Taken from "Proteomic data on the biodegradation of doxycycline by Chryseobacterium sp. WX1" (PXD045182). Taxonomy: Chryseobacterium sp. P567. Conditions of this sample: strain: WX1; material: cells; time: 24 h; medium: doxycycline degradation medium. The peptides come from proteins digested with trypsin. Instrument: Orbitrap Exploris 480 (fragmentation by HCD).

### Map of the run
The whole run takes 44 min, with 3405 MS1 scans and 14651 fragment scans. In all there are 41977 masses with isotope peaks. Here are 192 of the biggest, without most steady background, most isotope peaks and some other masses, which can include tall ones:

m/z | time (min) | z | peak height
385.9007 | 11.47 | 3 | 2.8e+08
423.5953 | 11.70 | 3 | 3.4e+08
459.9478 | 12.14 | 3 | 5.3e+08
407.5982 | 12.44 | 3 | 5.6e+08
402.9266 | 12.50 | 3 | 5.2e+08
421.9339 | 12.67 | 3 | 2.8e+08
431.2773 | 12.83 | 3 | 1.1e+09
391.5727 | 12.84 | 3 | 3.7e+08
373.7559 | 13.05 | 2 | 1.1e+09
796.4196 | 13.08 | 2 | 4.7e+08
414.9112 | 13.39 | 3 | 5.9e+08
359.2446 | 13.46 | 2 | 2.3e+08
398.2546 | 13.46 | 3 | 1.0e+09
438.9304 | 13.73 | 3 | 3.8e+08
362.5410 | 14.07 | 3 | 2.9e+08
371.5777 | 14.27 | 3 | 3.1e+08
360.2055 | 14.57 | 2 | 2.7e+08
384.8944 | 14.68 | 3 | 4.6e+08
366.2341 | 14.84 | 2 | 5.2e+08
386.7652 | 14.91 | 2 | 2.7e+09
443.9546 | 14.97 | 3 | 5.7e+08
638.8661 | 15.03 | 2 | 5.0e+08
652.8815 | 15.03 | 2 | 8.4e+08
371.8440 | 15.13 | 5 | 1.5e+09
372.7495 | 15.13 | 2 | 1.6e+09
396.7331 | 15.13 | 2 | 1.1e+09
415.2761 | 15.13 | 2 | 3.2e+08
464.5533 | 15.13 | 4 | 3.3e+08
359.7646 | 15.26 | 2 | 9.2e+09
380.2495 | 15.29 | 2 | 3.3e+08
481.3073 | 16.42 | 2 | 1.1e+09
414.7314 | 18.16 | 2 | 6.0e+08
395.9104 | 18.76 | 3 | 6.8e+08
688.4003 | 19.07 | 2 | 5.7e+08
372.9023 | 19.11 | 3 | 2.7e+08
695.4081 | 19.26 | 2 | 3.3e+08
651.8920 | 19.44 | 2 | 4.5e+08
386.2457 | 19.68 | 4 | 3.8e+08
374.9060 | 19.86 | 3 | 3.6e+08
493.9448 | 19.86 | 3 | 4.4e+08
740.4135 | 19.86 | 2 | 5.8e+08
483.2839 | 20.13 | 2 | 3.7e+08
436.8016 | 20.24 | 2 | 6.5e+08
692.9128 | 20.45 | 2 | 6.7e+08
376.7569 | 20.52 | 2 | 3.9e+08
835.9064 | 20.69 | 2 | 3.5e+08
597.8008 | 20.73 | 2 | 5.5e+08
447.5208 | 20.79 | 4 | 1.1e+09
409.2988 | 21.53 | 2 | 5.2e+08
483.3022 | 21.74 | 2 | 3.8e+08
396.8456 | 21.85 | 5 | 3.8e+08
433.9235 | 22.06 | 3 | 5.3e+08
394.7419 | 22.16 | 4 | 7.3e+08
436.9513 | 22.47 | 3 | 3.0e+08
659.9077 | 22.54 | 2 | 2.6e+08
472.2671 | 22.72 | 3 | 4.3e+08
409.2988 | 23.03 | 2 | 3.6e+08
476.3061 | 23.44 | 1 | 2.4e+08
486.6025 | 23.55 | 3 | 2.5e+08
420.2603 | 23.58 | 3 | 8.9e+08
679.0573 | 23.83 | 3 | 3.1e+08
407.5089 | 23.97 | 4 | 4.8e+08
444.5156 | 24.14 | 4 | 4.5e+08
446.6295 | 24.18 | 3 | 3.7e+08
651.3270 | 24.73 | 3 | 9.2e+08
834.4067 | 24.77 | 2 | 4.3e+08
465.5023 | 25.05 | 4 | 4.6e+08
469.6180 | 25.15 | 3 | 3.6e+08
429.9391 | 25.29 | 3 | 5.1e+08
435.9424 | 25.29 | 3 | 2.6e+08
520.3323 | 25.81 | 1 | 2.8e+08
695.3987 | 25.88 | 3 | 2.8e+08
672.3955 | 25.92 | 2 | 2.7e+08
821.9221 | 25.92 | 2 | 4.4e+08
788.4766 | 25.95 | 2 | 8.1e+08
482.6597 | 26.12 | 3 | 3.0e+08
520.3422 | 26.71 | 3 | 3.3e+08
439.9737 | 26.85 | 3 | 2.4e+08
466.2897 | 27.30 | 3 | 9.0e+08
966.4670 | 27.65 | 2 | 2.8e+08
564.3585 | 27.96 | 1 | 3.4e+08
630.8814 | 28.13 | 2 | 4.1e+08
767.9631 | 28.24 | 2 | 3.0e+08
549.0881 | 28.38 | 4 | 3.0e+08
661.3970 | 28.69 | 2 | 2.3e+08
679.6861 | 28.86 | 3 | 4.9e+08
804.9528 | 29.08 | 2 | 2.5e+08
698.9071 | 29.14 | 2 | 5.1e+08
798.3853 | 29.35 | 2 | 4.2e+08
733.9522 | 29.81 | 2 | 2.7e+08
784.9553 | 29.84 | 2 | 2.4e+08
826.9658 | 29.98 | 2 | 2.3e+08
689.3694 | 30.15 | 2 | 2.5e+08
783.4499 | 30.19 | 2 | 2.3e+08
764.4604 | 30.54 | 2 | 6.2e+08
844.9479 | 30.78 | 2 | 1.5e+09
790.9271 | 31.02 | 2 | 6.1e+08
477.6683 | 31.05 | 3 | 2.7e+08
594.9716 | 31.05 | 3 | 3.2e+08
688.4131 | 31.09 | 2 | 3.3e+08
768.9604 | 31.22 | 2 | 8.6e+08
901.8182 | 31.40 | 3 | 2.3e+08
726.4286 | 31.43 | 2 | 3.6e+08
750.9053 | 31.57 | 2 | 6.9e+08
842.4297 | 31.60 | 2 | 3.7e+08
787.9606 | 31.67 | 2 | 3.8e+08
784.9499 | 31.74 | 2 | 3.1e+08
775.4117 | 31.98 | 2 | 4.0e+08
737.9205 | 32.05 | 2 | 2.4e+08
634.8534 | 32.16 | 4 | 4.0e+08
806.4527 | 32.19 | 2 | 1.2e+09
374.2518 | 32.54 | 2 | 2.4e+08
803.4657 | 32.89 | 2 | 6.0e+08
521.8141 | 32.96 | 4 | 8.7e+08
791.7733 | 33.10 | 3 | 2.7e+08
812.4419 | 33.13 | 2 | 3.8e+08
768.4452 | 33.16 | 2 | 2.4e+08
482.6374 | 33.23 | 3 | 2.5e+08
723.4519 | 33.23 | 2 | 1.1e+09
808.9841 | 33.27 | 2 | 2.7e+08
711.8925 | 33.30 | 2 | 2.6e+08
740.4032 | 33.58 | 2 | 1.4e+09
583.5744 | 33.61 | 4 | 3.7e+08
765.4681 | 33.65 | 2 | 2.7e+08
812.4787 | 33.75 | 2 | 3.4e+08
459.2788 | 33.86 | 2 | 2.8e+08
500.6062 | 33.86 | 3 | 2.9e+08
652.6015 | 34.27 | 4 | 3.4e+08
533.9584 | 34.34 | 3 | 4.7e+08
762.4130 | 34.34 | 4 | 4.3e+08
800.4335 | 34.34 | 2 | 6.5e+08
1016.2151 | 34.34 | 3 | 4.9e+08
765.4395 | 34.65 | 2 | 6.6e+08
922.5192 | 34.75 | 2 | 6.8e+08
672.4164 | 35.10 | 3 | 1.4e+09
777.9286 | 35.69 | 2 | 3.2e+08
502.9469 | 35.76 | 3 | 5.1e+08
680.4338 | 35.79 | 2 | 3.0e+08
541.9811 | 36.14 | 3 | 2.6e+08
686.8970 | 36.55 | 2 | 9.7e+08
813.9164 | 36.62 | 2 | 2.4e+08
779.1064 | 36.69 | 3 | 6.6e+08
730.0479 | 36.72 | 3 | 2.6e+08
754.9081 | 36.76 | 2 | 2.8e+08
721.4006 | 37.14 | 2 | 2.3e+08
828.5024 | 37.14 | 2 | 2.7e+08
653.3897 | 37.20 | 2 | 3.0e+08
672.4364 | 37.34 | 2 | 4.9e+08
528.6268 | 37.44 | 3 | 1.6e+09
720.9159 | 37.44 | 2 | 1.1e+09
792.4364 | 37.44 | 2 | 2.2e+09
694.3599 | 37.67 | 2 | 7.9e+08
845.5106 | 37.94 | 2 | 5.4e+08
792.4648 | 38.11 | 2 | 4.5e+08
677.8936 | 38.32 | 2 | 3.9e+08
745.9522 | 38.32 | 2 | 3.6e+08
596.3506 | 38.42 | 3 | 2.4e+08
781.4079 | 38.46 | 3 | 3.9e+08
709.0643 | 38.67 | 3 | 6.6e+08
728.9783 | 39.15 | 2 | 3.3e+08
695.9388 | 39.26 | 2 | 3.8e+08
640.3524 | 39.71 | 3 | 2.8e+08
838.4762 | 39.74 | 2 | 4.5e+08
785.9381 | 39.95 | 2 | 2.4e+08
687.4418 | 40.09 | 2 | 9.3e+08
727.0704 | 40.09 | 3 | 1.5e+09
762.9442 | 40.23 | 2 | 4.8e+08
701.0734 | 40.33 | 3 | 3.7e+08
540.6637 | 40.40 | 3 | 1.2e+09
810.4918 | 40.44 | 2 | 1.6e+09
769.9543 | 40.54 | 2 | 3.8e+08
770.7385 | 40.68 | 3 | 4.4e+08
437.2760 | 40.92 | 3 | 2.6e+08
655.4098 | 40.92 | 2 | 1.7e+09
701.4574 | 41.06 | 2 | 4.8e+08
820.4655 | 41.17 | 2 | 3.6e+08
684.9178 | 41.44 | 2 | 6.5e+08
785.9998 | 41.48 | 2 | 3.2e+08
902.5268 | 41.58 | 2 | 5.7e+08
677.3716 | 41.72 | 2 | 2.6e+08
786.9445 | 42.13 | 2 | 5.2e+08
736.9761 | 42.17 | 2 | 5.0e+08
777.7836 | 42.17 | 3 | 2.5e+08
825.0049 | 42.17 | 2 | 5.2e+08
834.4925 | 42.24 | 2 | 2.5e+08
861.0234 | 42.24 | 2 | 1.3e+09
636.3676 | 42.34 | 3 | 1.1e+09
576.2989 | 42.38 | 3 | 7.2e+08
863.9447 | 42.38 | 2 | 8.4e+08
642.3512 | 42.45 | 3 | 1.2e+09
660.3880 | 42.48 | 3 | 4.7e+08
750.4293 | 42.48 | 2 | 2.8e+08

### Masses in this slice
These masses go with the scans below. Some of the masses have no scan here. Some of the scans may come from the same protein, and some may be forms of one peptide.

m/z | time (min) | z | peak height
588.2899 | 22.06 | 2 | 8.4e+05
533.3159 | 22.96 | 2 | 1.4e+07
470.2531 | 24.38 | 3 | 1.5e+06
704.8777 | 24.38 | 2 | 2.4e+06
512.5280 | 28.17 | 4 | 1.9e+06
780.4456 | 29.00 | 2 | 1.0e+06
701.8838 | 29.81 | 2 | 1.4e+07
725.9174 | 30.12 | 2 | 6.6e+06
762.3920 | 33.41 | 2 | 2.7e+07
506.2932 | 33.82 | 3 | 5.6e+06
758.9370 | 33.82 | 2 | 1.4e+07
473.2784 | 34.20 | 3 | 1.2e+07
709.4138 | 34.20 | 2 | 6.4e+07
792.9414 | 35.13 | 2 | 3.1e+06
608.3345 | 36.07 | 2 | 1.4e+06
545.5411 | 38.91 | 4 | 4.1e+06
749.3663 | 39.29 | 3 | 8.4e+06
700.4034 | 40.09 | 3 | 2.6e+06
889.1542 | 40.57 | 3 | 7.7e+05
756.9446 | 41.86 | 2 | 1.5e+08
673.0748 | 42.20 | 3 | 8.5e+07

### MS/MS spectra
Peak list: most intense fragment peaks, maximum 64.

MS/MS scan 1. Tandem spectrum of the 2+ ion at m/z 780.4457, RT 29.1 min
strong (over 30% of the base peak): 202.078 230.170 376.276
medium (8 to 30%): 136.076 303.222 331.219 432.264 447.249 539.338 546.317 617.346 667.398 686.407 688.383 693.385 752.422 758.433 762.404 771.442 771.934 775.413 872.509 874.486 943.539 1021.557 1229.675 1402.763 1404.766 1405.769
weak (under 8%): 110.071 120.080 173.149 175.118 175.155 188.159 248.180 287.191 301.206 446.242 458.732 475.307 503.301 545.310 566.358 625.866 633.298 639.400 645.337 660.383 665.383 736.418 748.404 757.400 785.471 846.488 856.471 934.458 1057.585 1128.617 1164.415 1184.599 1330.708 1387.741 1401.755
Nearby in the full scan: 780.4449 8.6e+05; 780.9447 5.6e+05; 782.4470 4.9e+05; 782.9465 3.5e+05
What each peak is:
- 120.08: F immonium
- 136.08: Y immonium
- 230.17: whole tag
- 303.22: a1
- 331.22: b1
- 376.28: y1
- 432.26: b2
- 475.31: a3
- 503.30: b3
- 539.34: y2
- 617.35: b4
- 660.38: a5
- 686.41: y3
- 688.38: b5
- 757.40: b6-H2O
- 771.44: precursor-H2O(2+)
- 771.93: precursor-NH3(2+)
- 775.41: b6
- 785.47: y4
- 846.49: a7
- 856.47: b7-H2O
- 872.51: y5
- 874.49: b7
- 943.54: y6
- 1021.56: b8
- 1057.59: y7
- 1128.62: y8
- 1184.60: b9
- 1229.68: y9
Candidates:
#1 (tmt)-TTANASVFYK(tmt) 99%

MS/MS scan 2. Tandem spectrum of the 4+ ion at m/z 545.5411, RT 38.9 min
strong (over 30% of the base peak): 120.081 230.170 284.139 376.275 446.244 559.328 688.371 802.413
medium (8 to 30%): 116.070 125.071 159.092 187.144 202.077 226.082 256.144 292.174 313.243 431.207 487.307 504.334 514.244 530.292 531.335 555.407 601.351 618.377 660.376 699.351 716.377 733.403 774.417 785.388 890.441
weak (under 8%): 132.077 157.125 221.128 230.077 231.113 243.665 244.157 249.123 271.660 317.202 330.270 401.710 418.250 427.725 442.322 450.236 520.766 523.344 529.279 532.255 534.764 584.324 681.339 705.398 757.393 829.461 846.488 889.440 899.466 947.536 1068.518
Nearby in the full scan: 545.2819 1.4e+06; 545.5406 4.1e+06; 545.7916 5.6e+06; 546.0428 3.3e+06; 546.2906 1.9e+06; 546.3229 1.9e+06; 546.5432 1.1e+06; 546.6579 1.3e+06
What each peak is:
- 120.08: F immonium
- 159.09: W immonium
- 221.13: internal-FT-CO
- 230.08: internal-DN
- 230.17: whole tag
- 231.11: internal-FT-H2O
- 244.16: y2-NH3(2+)
- 249.12: internal-FT
- 256.14: internal-PW-CO
- 284.14: internal-PW
- 317.20: b1
- 376.28: y1
- 418.25: a2
- 431.21: internal-PWF
- 446.24: b2
- 487.31: y2-NH3
- 504.33: y2
- 531.34: a3
- 532.26: internal-PWFT
- 559.33: b3
- 601.35: y3-NH3
- 618.38: y3
- 660.38: a4
- 688.37: b4
- 716.38: y4-NH3
- 733.40: y4
- 774.42: a5
- 785.39: b5-NH3
- 802.41: b5
- 829.46: y5-NH3
- 846.49: y5
- 899.47: b6
- 947.54: y6
- 1068.52: b7-NH3
Candidates:
#1 (tmt)-SEIENPWFTIDNQK(tmt) 99%

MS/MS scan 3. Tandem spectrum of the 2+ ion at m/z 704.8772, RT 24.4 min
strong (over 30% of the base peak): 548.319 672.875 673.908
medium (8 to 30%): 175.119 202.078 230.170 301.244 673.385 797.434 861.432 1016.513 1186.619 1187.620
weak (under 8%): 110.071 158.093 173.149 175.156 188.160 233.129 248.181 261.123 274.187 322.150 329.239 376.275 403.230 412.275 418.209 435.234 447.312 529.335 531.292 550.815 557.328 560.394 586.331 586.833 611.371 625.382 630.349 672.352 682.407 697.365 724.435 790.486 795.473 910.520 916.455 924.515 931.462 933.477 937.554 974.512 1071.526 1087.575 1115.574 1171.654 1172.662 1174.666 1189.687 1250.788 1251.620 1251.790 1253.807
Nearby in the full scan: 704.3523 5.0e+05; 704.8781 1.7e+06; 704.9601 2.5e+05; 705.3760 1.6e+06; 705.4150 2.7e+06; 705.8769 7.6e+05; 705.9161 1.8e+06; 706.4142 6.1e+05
What each peak is:
- 158.09: y1-NH3
- 175.12: y1
- 230.17: whole tag
- 301.24: a1
- 329.24: b1
- 412.28: b2-CH4SO
- 418.21: y3-NH3
- 435.23: y3
- 531.29: y4-NH3
- 548.32: y4
- 611.37: b4-CH4SO
- 672.88: precursor-CH4SO(2+)
- 682.41: b5-CH4SO
- 797.43: b6-CH4SO
- 861.43: b6
- 910.52: b7-CH4SO
- 916.46: y8-NH3
- 933.48: y8
- 974.51: b7
- 1016.51: y9-CH4SO
Candidates:
#1 (tmt)-VM(ox)AQADIPYR 99%

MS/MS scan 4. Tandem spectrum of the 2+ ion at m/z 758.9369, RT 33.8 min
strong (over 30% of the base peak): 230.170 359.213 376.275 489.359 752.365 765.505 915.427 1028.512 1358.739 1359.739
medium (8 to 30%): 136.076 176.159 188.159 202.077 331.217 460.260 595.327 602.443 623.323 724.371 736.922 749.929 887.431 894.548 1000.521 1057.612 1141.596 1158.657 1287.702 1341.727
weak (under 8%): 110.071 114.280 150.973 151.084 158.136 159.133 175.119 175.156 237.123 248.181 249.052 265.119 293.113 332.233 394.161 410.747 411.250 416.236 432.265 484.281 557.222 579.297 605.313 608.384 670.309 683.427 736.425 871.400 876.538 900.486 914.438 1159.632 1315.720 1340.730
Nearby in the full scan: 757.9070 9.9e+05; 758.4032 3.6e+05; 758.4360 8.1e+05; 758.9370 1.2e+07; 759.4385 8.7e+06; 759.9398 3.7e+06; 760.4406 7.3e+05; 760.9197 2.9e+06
What each peak is:
- 136.08: Y immonium
- 230.17: whole tag
- 237.12: internal-TY-CO
- 265.12: internal-TY
- 293.11: internal-YE
- 331.22: a1
- 359.21: b1
- 376.28: y1
- 394.16: internal-TYE
- 432.27: a2
- 460.26: b2
- 489.36: y2
- 557.22: internal-TYEY
- 595.33: a3
- 602.44: y3
- 605.31: b3-H2O
- 623.32: b3
- 724.37: a4
- 749.93: precursor-H2O(2+)
- 752.37: b4
- 765.51: y4
- 876.54: y5-H2O
- 887.43: a5
- 894.55: y5
- 915.43: b5
- 1000.52: a6
- 1028.51: b6
- 1057.61: y6
- 1141.60: b7
- 1158.66: y7
Candidates:
#1 (tmt)-ETYEYILK(tmt) 99%

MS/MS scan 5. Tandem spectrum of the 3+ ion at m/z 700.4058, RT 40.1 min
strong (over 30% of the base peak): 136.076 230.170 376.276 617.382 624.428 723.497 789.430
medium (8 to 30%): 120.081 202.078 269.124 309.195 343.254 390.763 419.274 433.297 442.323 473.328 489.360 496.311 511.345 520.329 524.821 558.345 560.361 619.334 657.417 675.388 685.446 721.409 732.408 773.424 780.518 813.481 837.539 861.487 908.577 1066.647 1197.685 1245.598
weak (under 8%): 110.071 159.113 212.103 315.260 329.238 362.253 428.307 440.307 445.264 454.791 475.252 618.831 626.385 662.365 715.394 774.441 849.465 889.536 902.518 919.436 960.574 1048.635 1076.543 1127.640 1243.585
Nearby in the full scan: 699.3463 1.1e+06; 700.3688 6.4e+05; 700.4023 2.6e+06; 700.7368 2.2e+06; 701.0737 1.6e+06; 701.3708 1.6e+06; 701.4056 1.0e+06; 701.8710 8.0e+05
What each peak is:
- 230.17: whole tag
- 309.20: y4(2+)
- 376.28: y1
- 433.30: y2
- 440.31: b2
- 511.35: b3
- 520.33: y3
- 617.38: y4
- 624.43: b4
- 723.50: b5
- 732.41: y5
- 780.52: b6
- 789.43: y6
- 837.54: b7
- 902.52: y7
- 908.58: b8
- 1048.64: b10-H2O
- 1066.65: b10
- 1197.69: b11
Candidates:
#1 (tmt)-PIALVGGATGMIGDPSGK(tmt) 99%

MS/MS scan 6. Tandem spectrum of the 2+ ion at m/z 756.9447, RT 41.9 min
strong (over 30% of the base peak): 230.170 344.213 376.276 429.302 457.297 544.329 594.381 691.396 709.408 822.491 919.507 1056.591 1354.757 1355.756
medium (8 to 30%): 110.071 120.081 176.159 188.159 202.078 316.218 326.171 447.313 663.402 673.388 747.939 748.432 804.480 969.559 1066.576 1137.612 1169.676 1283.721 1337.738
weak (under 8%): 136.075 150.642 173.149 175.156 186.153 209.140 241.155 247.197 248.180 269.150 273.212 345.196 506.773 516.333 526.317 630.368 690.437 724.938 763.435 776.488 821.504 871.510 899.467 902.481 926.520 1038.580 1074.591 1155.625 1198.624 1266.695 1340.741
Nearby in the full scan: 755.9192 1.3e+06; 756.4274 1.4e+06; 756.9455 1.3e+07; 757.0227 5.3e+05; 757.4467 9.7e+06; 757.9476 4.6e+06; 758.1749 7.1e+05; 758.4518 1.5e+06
What each peak is:
- 120.08: F immonium
- 230.17: whole tag
- 316.22: a1
- 344.21: b1
- 376.28: y1
- 429.30: a2
- 447.31: y2
- 457.30: b2
- 516.33: a3
- 526.32: b3-H2O
- 544.33: b3
- 594.38: y3
- 663.40: a4
- 673.39: b4-H2O
- 691.40: b4
- 709.41: y4
- 747.94: precursor-H2O(2+)
- 748.43: precursor-NH3(2+)
- 776.49: a5
- 804.48: b5
- 822.49: y5
- 902.48: b6-NH3
- 919.51: b6
- 969.56: y6
- 1038.58: y7-H2O
- 1056.59: y7
- 1066.58: b7
- 1137.61: b8
- 1169.68: y8
Candidates:
#1 (tmt)-NISFLDFAK(tmt) 99%

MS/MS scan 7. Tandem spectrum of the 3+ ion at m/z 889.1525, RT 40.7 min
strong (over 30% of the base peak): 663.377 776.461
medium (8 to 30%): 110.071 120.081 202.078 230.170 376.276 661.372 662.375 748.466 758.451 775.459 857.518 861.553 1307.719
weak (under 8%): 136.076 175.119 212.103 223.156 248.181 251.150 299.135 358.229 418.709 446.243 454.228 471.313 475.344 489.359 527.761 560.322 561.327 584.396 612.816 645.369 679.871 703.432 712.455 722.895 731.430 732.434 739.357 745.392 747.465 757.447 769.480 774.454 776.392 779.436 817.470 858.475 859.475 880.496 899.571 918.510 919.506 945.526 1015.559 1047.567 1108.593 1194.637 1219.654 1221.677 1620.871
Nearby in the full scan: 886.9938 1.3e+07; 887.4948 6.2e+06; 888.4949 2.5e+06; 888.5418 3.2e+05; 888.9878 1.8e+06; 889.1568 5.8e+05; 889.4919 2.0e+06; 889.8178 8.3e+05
What each peak is:
- 110.07: H immonium
- 120.08: F immonium
- 136.08: Y immonium
- 230.17: whole tag
- 358.23: b1
- 376.28: y1
- 471.31: b2
- 475.34: y2
- 584.40: b3
- 679.87: y9(2+)
- 703.43: y4
- 712.46: b4
- 722.90: b10(2+)
- 769.48: b5
- 779.44: b11(2+)
- 817.47: y5
- 945.53: y6
- 1047.57: b7
- 1108.59: y7
- 1194.64: b8
- 1221.68: y8
- 1307.72: b9
Candidates:
#1 (tmt)-QLIQGYDFLHLYQNNNVK(tmt) 99%

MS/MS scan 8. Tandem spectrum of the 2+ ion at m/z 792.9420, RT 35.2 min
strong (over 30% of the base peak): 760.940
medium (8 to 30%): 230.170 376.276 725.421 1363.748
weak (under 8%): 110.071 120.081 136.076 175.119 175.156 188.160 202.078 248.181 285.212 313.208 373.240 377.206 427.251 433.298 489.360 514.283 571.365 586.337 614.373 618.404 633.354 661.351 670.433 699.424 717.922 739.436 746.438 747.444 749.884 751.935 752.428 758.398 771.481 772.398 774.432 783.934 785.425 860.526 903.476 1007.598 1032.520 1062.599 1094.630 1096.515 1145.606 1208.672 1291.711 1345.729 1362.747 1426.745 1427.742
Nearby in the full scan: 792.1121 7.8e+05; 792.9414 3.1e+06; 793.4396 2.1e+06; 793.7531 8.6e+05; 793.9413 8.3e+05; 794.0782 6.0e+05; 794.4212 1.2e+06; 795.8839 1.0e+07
What each peak is:
- 120.08: F immonium
- 230.17: whole tag
- 376.28: y1
- 377.21: b1
- 427.25: b2-CH4SO
- 489.36: y2
- 514.28: b3-CH4SO
- 618.40: y3
- 661.35: b4-CH4SO
- 747.44: y4
- 760.94: precursor-CH4SO(2+)
- 774.43: b5-CH4SO
- 783.93: precursor-H2O(2+)
- 860.53: y5
- 903.48: b6-CH4SO
- 1007.60: y6
- 1032.52: b7-CH4SO
- 1094.63: y7
- 1096.52: b7
- 1145.61: b8-CH4SO
- 1208.67: y8
Candidates:
#1 (tmt)-M(ox)NSFIEELK(tmt) 90%

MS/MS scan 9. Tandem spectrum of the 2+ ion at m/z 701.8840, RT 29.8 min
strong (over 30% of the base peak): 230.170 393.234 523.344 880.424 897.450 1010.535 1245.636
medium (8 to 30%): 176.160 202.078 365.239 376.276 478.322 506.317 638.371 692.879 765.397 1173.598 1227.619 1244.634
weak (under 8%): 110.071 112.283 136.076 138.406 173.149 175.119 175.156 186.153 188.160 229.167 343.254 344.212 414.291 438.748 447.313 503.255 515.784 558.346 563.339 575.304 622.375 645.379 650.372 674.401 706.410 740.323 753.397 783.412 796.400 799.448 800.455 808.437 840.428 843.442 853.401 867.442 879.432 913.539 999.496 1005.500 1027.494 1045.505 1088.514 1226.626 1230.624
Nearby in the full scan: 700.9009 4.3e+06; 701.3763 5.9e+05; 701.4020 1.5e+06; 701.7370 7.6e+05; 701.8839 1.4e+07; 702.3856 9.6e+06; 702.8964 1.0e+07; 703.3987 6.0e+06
What each peak is:
- 136.08: Y immonium
- 230.17: whole tag
- 365.24: a1
- 376.28: y1
- 393.23: b1
- 478.32: a2
- 506.32: b2
- 523.34: y2
- 563.34: b3
- 622.38: a4
- 638.37: y3
- 650.37: b4
- 692.88: precursor-H2O(2+)
- 753.40: y4
- 765.40: b5
- 840.43: y5
- 879.43: y6-H2O
- 880.42: b6
- 897.45: y6
- 999.50: a7
- 1010.54: y7
- 1027.49: b7
Candidates:
#1 (tmt)-YIGSDDFK(tmt) 99%

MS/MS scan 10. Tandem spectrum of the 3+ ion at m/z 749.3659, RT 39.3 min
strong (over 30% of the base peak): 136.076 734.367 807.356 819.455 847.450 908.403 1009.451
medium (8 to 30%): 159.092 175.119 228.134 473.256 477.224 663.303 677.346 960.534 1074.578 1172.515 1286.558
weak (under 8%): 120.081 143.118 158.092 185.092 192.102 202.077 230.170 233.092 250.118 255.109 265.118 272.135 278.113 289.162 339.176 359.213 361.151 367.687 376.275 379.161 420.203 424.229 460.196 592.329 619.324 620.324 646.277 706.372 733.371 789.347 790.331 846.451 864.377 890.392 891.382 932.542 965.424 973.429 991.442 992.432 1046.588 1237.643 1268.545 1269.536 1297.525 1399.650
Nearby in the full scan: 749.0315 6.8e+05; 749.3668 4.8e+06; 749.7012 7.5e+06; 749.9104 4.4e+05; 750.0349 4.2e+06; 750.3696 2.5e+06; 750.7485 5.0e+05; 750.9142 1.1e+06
What each peak is:
- 120.08: F immonium
- 136.08: Y immonium
- 158.09: y1-NH3
- 159.09: W immonium
- 175.12: y1
- 228.13: internal-IN
- 230.17: whole tag
- 250.12: internal-NY-CO
- 265.12: internal-YT
- 272.14: y2-NH3
- 278.11: internal-NY
- 289.16: y2
- 359.21: b1
- 361.15: internal-NYT-H2O
- 379.16: internal-NYT
- 420.20: y3
- 460.20: y4-NH3
- 473.26: b2
- 477.22: y4
- 592.33: a3
- 620.32: b3
- 646.28: y5-NH3
- 663.30: y5
- 677.35: b4
- 706.37: a5
- 734.37: b5
- 789.35: y7-H2O
- 790.33: y7-NH3
- 807.36: y7
- 819.46: a6
- 847.45: b6
- 890.39: y8-H2O
- 891.38: y8-NH3
- 908.40: y8
- 932.54: a7
- 960.53: b7
- 991.44: y9-H2O
- 992.43: y9-NH3
- 1009.45: y9
- 1046.59: a8
- 1074.58: b8
- 1172.52: y10
- 1237.64: b9
- 1268.55: y11-H2O
- 1269.54: y11-NH3
- 1286.56: y11
- 1399.65: y12
Candidates:
#1 (tmt)-ENFGGIINYTTGSWGMNR 99%

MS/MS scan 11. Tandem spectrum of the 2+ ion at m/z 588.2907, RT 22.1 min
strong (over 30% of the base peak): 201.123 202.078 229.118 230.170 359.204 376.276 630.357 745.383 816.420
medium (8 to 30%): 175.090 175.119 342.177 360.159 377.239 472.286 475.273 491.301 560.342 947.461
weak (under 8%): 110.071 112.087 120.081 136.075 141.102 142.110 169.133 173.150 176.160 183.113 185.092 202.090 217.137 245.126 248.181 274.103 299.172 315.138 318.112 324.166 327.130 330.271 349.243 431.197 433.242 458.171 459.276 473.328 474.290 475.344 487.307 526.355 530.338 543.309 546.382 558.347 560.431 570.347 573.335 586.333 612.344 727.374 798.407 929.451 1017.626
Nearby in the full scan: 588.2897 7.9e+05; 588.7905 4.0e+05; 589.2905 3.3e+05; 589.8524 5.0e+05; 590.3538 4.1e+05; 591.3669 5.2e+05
What each peak is:
- 112.09: R-NH3 immonium
- 175.12: y1
- 185.09: internal-PS
- 201.12: a2
- 229.12: b2
- 245.13: y2-NH3
- 274.10: internal-DGT
- 318.11: internal-MAD
- 342.18: y3-NH3
- 359.20: y3
- 360.16: b3
- 431.20: b4
- 472.29: y4
- 573.34: y5
- 612.34: y6-H2O
- 630.36: y6
- 727.37: y7-H2O
- 745.38: y7
- 798.41: y8-H2O
- 816.42: y8
- 929.45: y9-H2O
- 947.46: y9
Candidates:
#1 DLMADGTIPSR 99%

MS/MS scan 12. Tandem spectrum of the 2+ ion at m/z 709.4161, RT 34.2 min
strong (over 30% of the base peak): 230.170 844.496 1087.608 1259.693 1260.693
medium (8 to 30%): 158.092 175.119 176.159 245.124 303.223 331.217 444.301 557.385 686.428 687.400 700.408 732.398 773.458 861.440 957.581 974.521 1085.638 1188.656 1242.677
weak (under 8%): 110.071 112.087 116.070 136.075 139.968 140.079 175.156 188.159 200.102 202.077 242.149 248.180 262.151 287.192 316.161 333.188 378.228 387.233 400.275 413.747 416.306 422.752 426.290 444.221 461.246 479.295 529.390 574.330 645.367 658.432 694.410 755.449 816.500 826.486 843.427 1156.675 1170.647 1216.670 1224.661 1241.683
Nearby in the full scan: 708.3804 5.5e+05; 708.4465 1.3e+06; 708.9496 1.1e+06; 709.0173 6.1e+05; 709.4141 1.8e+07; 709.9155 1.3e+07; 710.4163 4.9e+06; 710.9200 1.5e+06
What each peak is:
- 112.09: R-NH3 immonium
- 158.09: y1-NH3
- 175.12: y1
- 200.10: internal-QA
- 230.17: whole tag
- 242.15: internal-LQ
- 245.12: y2-NH3
- 262.15: y2
- 303.22: a1
- 316.16: y3-NH3
- 331.22: b1
- 333.19: y3
- 416.31: a2
- 426.29: b2-H2O
- 444.22: y4-NH3
- 444.30: b2
- 461.25: y4
- 529.39: a3
- 557.39: b3
- 574.33: y5
- 645.37: y6
- 658.43: a4
- 686.43: b4
- 700.41: precursor-H2O(2+)
- 732.40: y7
- 755.45: b5-H2O
- 773.46: b5
- 816.50: a6
- 826.49: b6-H2O
- 843.43: y8-H2O
- 844.50: b6
- 861.44: y8
- 957.58: b7
- 974.52: y9
- 1085.64: b8
- 1087.61: y10
- 1156.68: b9
Candidates:
#1 (tmt)-TLIESALQASR 99%

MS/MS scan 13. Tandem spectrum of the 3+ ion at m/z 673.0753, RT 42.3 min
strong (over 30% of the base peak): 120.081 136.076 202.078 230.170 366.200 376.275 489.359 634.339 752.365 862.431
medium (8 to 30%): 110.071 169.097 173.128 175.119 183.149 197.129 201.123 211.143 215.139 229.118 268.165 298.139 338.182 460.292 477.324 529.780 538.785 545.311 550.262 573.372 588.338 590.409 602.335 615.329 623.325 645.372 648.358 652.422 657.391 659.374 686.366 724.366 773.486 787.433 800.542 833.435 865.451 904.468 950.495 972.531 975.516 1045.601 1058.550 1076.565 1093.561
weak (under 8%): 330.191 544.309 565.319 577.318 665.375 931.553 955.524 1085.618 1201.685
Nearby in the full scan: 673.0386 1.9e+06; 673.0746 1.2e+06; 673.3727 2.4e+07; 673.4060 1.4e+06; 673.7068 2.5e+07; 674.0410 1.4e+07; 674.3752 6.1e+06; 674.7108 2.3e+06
What each peak is:
- 120.08: F immonium
- 230.17: whole tag
- 376.28: y1
- 460.29: y2-NH3
- 477.32: y2
- 590.41: y3
- 615.33: b4
- 686.37: b5
- 800.54: y5
- 833.44: b6
- 904.47: b7
Candidates:
#1 (tmt)-AQGEAFALTVPLITK(tmt) 99%

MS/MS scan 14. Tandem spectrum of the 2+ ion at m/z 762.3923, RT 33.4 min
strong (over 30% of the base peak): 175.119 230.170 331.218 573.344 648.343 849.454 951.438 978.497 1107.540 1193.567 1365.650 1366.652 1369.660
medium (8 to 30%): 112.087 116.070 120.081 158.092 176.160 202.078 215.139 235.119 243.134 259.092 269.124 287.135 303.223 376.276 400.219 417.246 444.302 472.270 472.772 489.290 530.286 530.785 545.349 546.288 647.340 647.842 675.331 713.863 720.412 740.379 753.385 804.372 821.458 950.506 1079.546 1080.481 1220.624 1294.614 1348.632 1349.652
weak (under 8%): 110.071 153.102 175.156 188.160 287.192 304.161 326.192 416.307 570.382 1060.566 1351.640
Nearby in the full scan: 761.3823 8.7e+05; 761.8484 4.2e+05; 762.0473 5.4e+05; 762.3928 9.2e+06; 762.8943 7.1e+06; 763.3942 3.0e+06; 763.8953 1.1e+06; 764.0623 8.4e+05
What each peak is:
- 112.09: R-NH3 immonium
- 120.08: F immonium
- 158.09: y1-NH3
- 175.12: y1
- 215.14: internal-LE-CO
- 230.17: whole tag
- 243.13: internal-LE
- 259.09: internal-EE
- 287.14: y2-NH3
- 303.22: a1
- 304.16: y2
- 331.22: b1
- 400.22: y3-NH3
- 416.31: a2
- 417.25: y3
- 444.30: b2
- 545.35: a3
- 546.29: y4
- 573.34: b3
- 675.33: y5
- 720.41: b4
- 753.39: precursor-H2O(2+)
- 804.37: y6
- 821.46: a5
- 849.45: b5
- 950.51: a6
- 951.44: y7
- 978.50: b6
- 1079.55: a7
- 1080.48: y8
- 1107.54: b7
- 1193.57: y9
- 1220.62: b8
Candidates:
#1 (tmt)-TLEFEEELER 99%

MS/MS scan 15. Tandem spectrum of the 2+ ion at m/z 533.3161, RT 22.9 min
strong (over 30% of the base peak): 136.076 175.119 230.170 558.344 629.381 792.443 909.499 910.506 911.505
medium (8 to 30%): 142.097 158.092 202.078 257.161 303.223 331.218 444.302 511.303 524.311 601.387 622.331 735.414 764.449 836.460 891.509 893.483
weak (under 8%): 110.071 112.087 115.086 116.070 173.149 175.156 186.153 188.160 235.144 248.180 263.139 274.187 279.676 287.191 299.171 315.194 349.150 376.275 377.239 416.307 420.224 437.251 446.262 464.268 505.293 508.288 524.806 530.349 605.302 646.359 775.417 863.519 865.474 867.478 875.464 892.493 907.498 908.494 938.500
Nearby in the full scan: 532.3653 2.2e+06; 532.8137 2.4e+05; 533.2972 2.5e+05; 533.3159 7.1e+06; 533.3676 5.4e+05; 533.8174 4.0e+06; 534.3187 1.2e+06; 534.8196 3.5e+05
What each peak is:
- 112.09: R-NH3 immonium
- 136.08: Y immonium
- 158.09: y1-NH3
- 175.12: y1
- 230.17: whole tag
- 235.14: internal-YV-CO
- 257.16: y2-NH3
- 263.14: internal-YV
- 274.19: y2
- 299.17: internal-LNA
- 303.22: a1
- 331.22: b1
- 349.15: internal-NAY
- 416.31: a2
- 420.22: y3-NH3
- 437.25: y3
- 444.30: b2
- 508.29: y4
- 524.31: precursor-H2O(2+)
- 524.81: precursor-NH3(2+)
- 530.35: a3
- 558.34: b3
- 601.39: a4
- 605.30: y5-NH3
- 622.33: y5
- 629.38: b4
- 735.41: y6
- 764.45: a5
- 775.42: b5-NH3
- 792.44: b5
- 863.52: a6
- 891.51: b6
Candidates:
#1 (tmt)-TLNAYVR 99%

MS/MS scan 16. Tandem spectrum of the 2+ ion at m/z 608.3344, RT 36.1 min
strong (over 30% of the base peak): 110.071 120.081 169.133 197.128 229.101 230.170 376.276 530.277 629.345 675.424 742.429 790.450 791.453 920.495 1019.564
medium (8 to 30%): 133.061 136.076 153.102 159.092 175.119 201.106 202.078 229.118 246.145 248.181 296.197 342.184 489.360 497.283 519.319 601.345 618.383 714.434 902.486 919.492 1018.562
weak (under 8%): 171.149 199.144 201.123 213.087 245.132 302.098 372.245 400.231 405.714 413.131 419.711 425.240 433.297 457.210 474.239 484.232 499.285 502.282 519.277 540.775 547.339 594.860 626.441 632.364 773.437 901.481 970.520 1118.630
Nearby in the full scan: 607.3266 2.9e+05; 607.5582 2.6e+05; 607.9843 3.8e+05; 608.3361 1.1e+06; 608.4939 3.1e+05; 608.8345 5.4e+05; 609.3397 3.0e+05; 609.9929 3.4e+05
What each peak is:
- 133.06: y1
- 229.12: y2-NH3
- 230.17: whole tag
- 246.15: y2
- 342.18: internal-IPM
- 457.21: y4-NH3
- 474.24: y4
- 502.28: a3
- 530.28: b3
- 629.35: b4
- 714.43: a5
- 742.43: b5
- 970.52: b7
Candidates:
#1 (tmt)-DGQVIPMLN 98%

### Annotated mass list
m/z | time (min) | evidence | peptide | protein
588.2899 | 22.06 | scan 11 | DLMADGTIPSR | kup
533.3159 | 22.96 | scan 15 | (tmt)-TLNAYVR | TonB-dependent receptor (A0A411DKR3)
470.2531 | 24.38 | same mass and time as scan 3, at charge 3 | (tmt)-VM(ox)AQADIPYR | Efflux RND transporter permease subunit (A0A411DK92)
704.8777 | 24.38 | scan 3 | (tmt)-VM(ox)AQADIPYR | Efflux RND transporter permease subunit (A0A411DK92)
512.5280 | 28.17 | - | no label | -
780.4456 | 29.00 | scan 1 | (tmt)-TTANASVFYK(tmt) | TonB-dependent siderophore receptor (A0AAJ1R350)
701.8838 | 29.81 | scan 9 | (tmt)-YIGSDDFK(tmt) | kup
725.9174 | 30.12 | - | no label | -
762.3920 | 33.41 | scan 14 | (tmt)-TLEFEEELER | rpoN
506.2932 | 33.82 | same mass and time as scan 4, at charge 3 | (tmt)-ETYEYILK(tmt) | Efflux RND transporter permease subunit (A0A411DK92)
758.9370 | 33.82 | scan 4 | (tmt)-ETYEYILK(tmt) | Efflux RND transporter permease subunit (A0A411DK92)
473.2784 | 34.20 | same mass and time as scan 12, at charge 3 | (tmt)-TLIESALQASR | Efflux RND transporter permease subunit (A0A411DK92)
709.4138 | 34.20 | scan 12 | (tmt)-TLIESALQASR | Efflux RND transporter permease subunit (A0A411DK92)
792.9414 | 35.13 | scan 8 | (tmt)-M(ox)NSFIEELK(tmt) | tyrS
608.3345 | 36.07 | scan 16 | (tmt)-DGQVIPMLN | rpoN
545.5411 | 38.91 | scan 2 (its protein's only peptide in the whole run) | (tmt)-SEIENPWFTIDNQK(tmt) | Acyl-CoA reductase (A0A411DTC6) (rests on one peptide)
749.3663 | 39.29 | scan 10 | (tmt)-ENFGGIINYTTGSWGMNR | TonB-dependent receptor (A0A411DKR3)
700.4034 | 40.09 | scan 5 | (tmt)-PIALVGGATGMIGDPSGK(tmt) | tyrS
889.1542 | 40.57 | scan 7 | (tmt)-QLIQGYDFLHLYQNNNVK(tmt) | tyrS
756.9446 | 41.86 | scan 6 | (tmt)-NISFLDFAK(tmt) | tyrS
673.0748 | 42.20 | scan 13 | (tmt)-AQGEAFALTVPLITK(tmt) | tyrS

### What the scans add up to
- Scans 3, 4 and 12: 3 peptides of Efflux RND transporter permease subunit (EU348_06050, A0A411DK92, Chryseobacterium indologenes). These scans cover residues 227-234, 773-782 and 961-971 of its 1060 residues.
- Scans 5, 6, 7, 8 and 13: 5 peptides of Tyrosine--tRNA ligase (tyrS, A0A1Z3VXB2, Chryseobacterium indologenes). These scans cover residues 1-9, 64-81, 129-137, 175-192 and 215-229 of its 431 residues.
- Scans 9 and 11: 2 peptides of Probable potassium transport system protein Kup (kup, A0A411DJY2, Chryseobacterium indologenes). These scans cover residues 565-575 and 621-628 of its 664 residues.
- Scans 10 and 15: 2 peptides of TonB-dependent receptor (EU348_07110, A0A411DKR3, Chryseobacterium indologenes). These scans cover residues 163-180 and 246-252 of its 716 residues.
- Scans 14 and 16: 2 peptides of RNA polymerase sigma-54 factor (rpoN, A0A411DJT4, Chryseobacterium indologenes). These scans cover residues 29-38 and 285-293 of its 487 residues.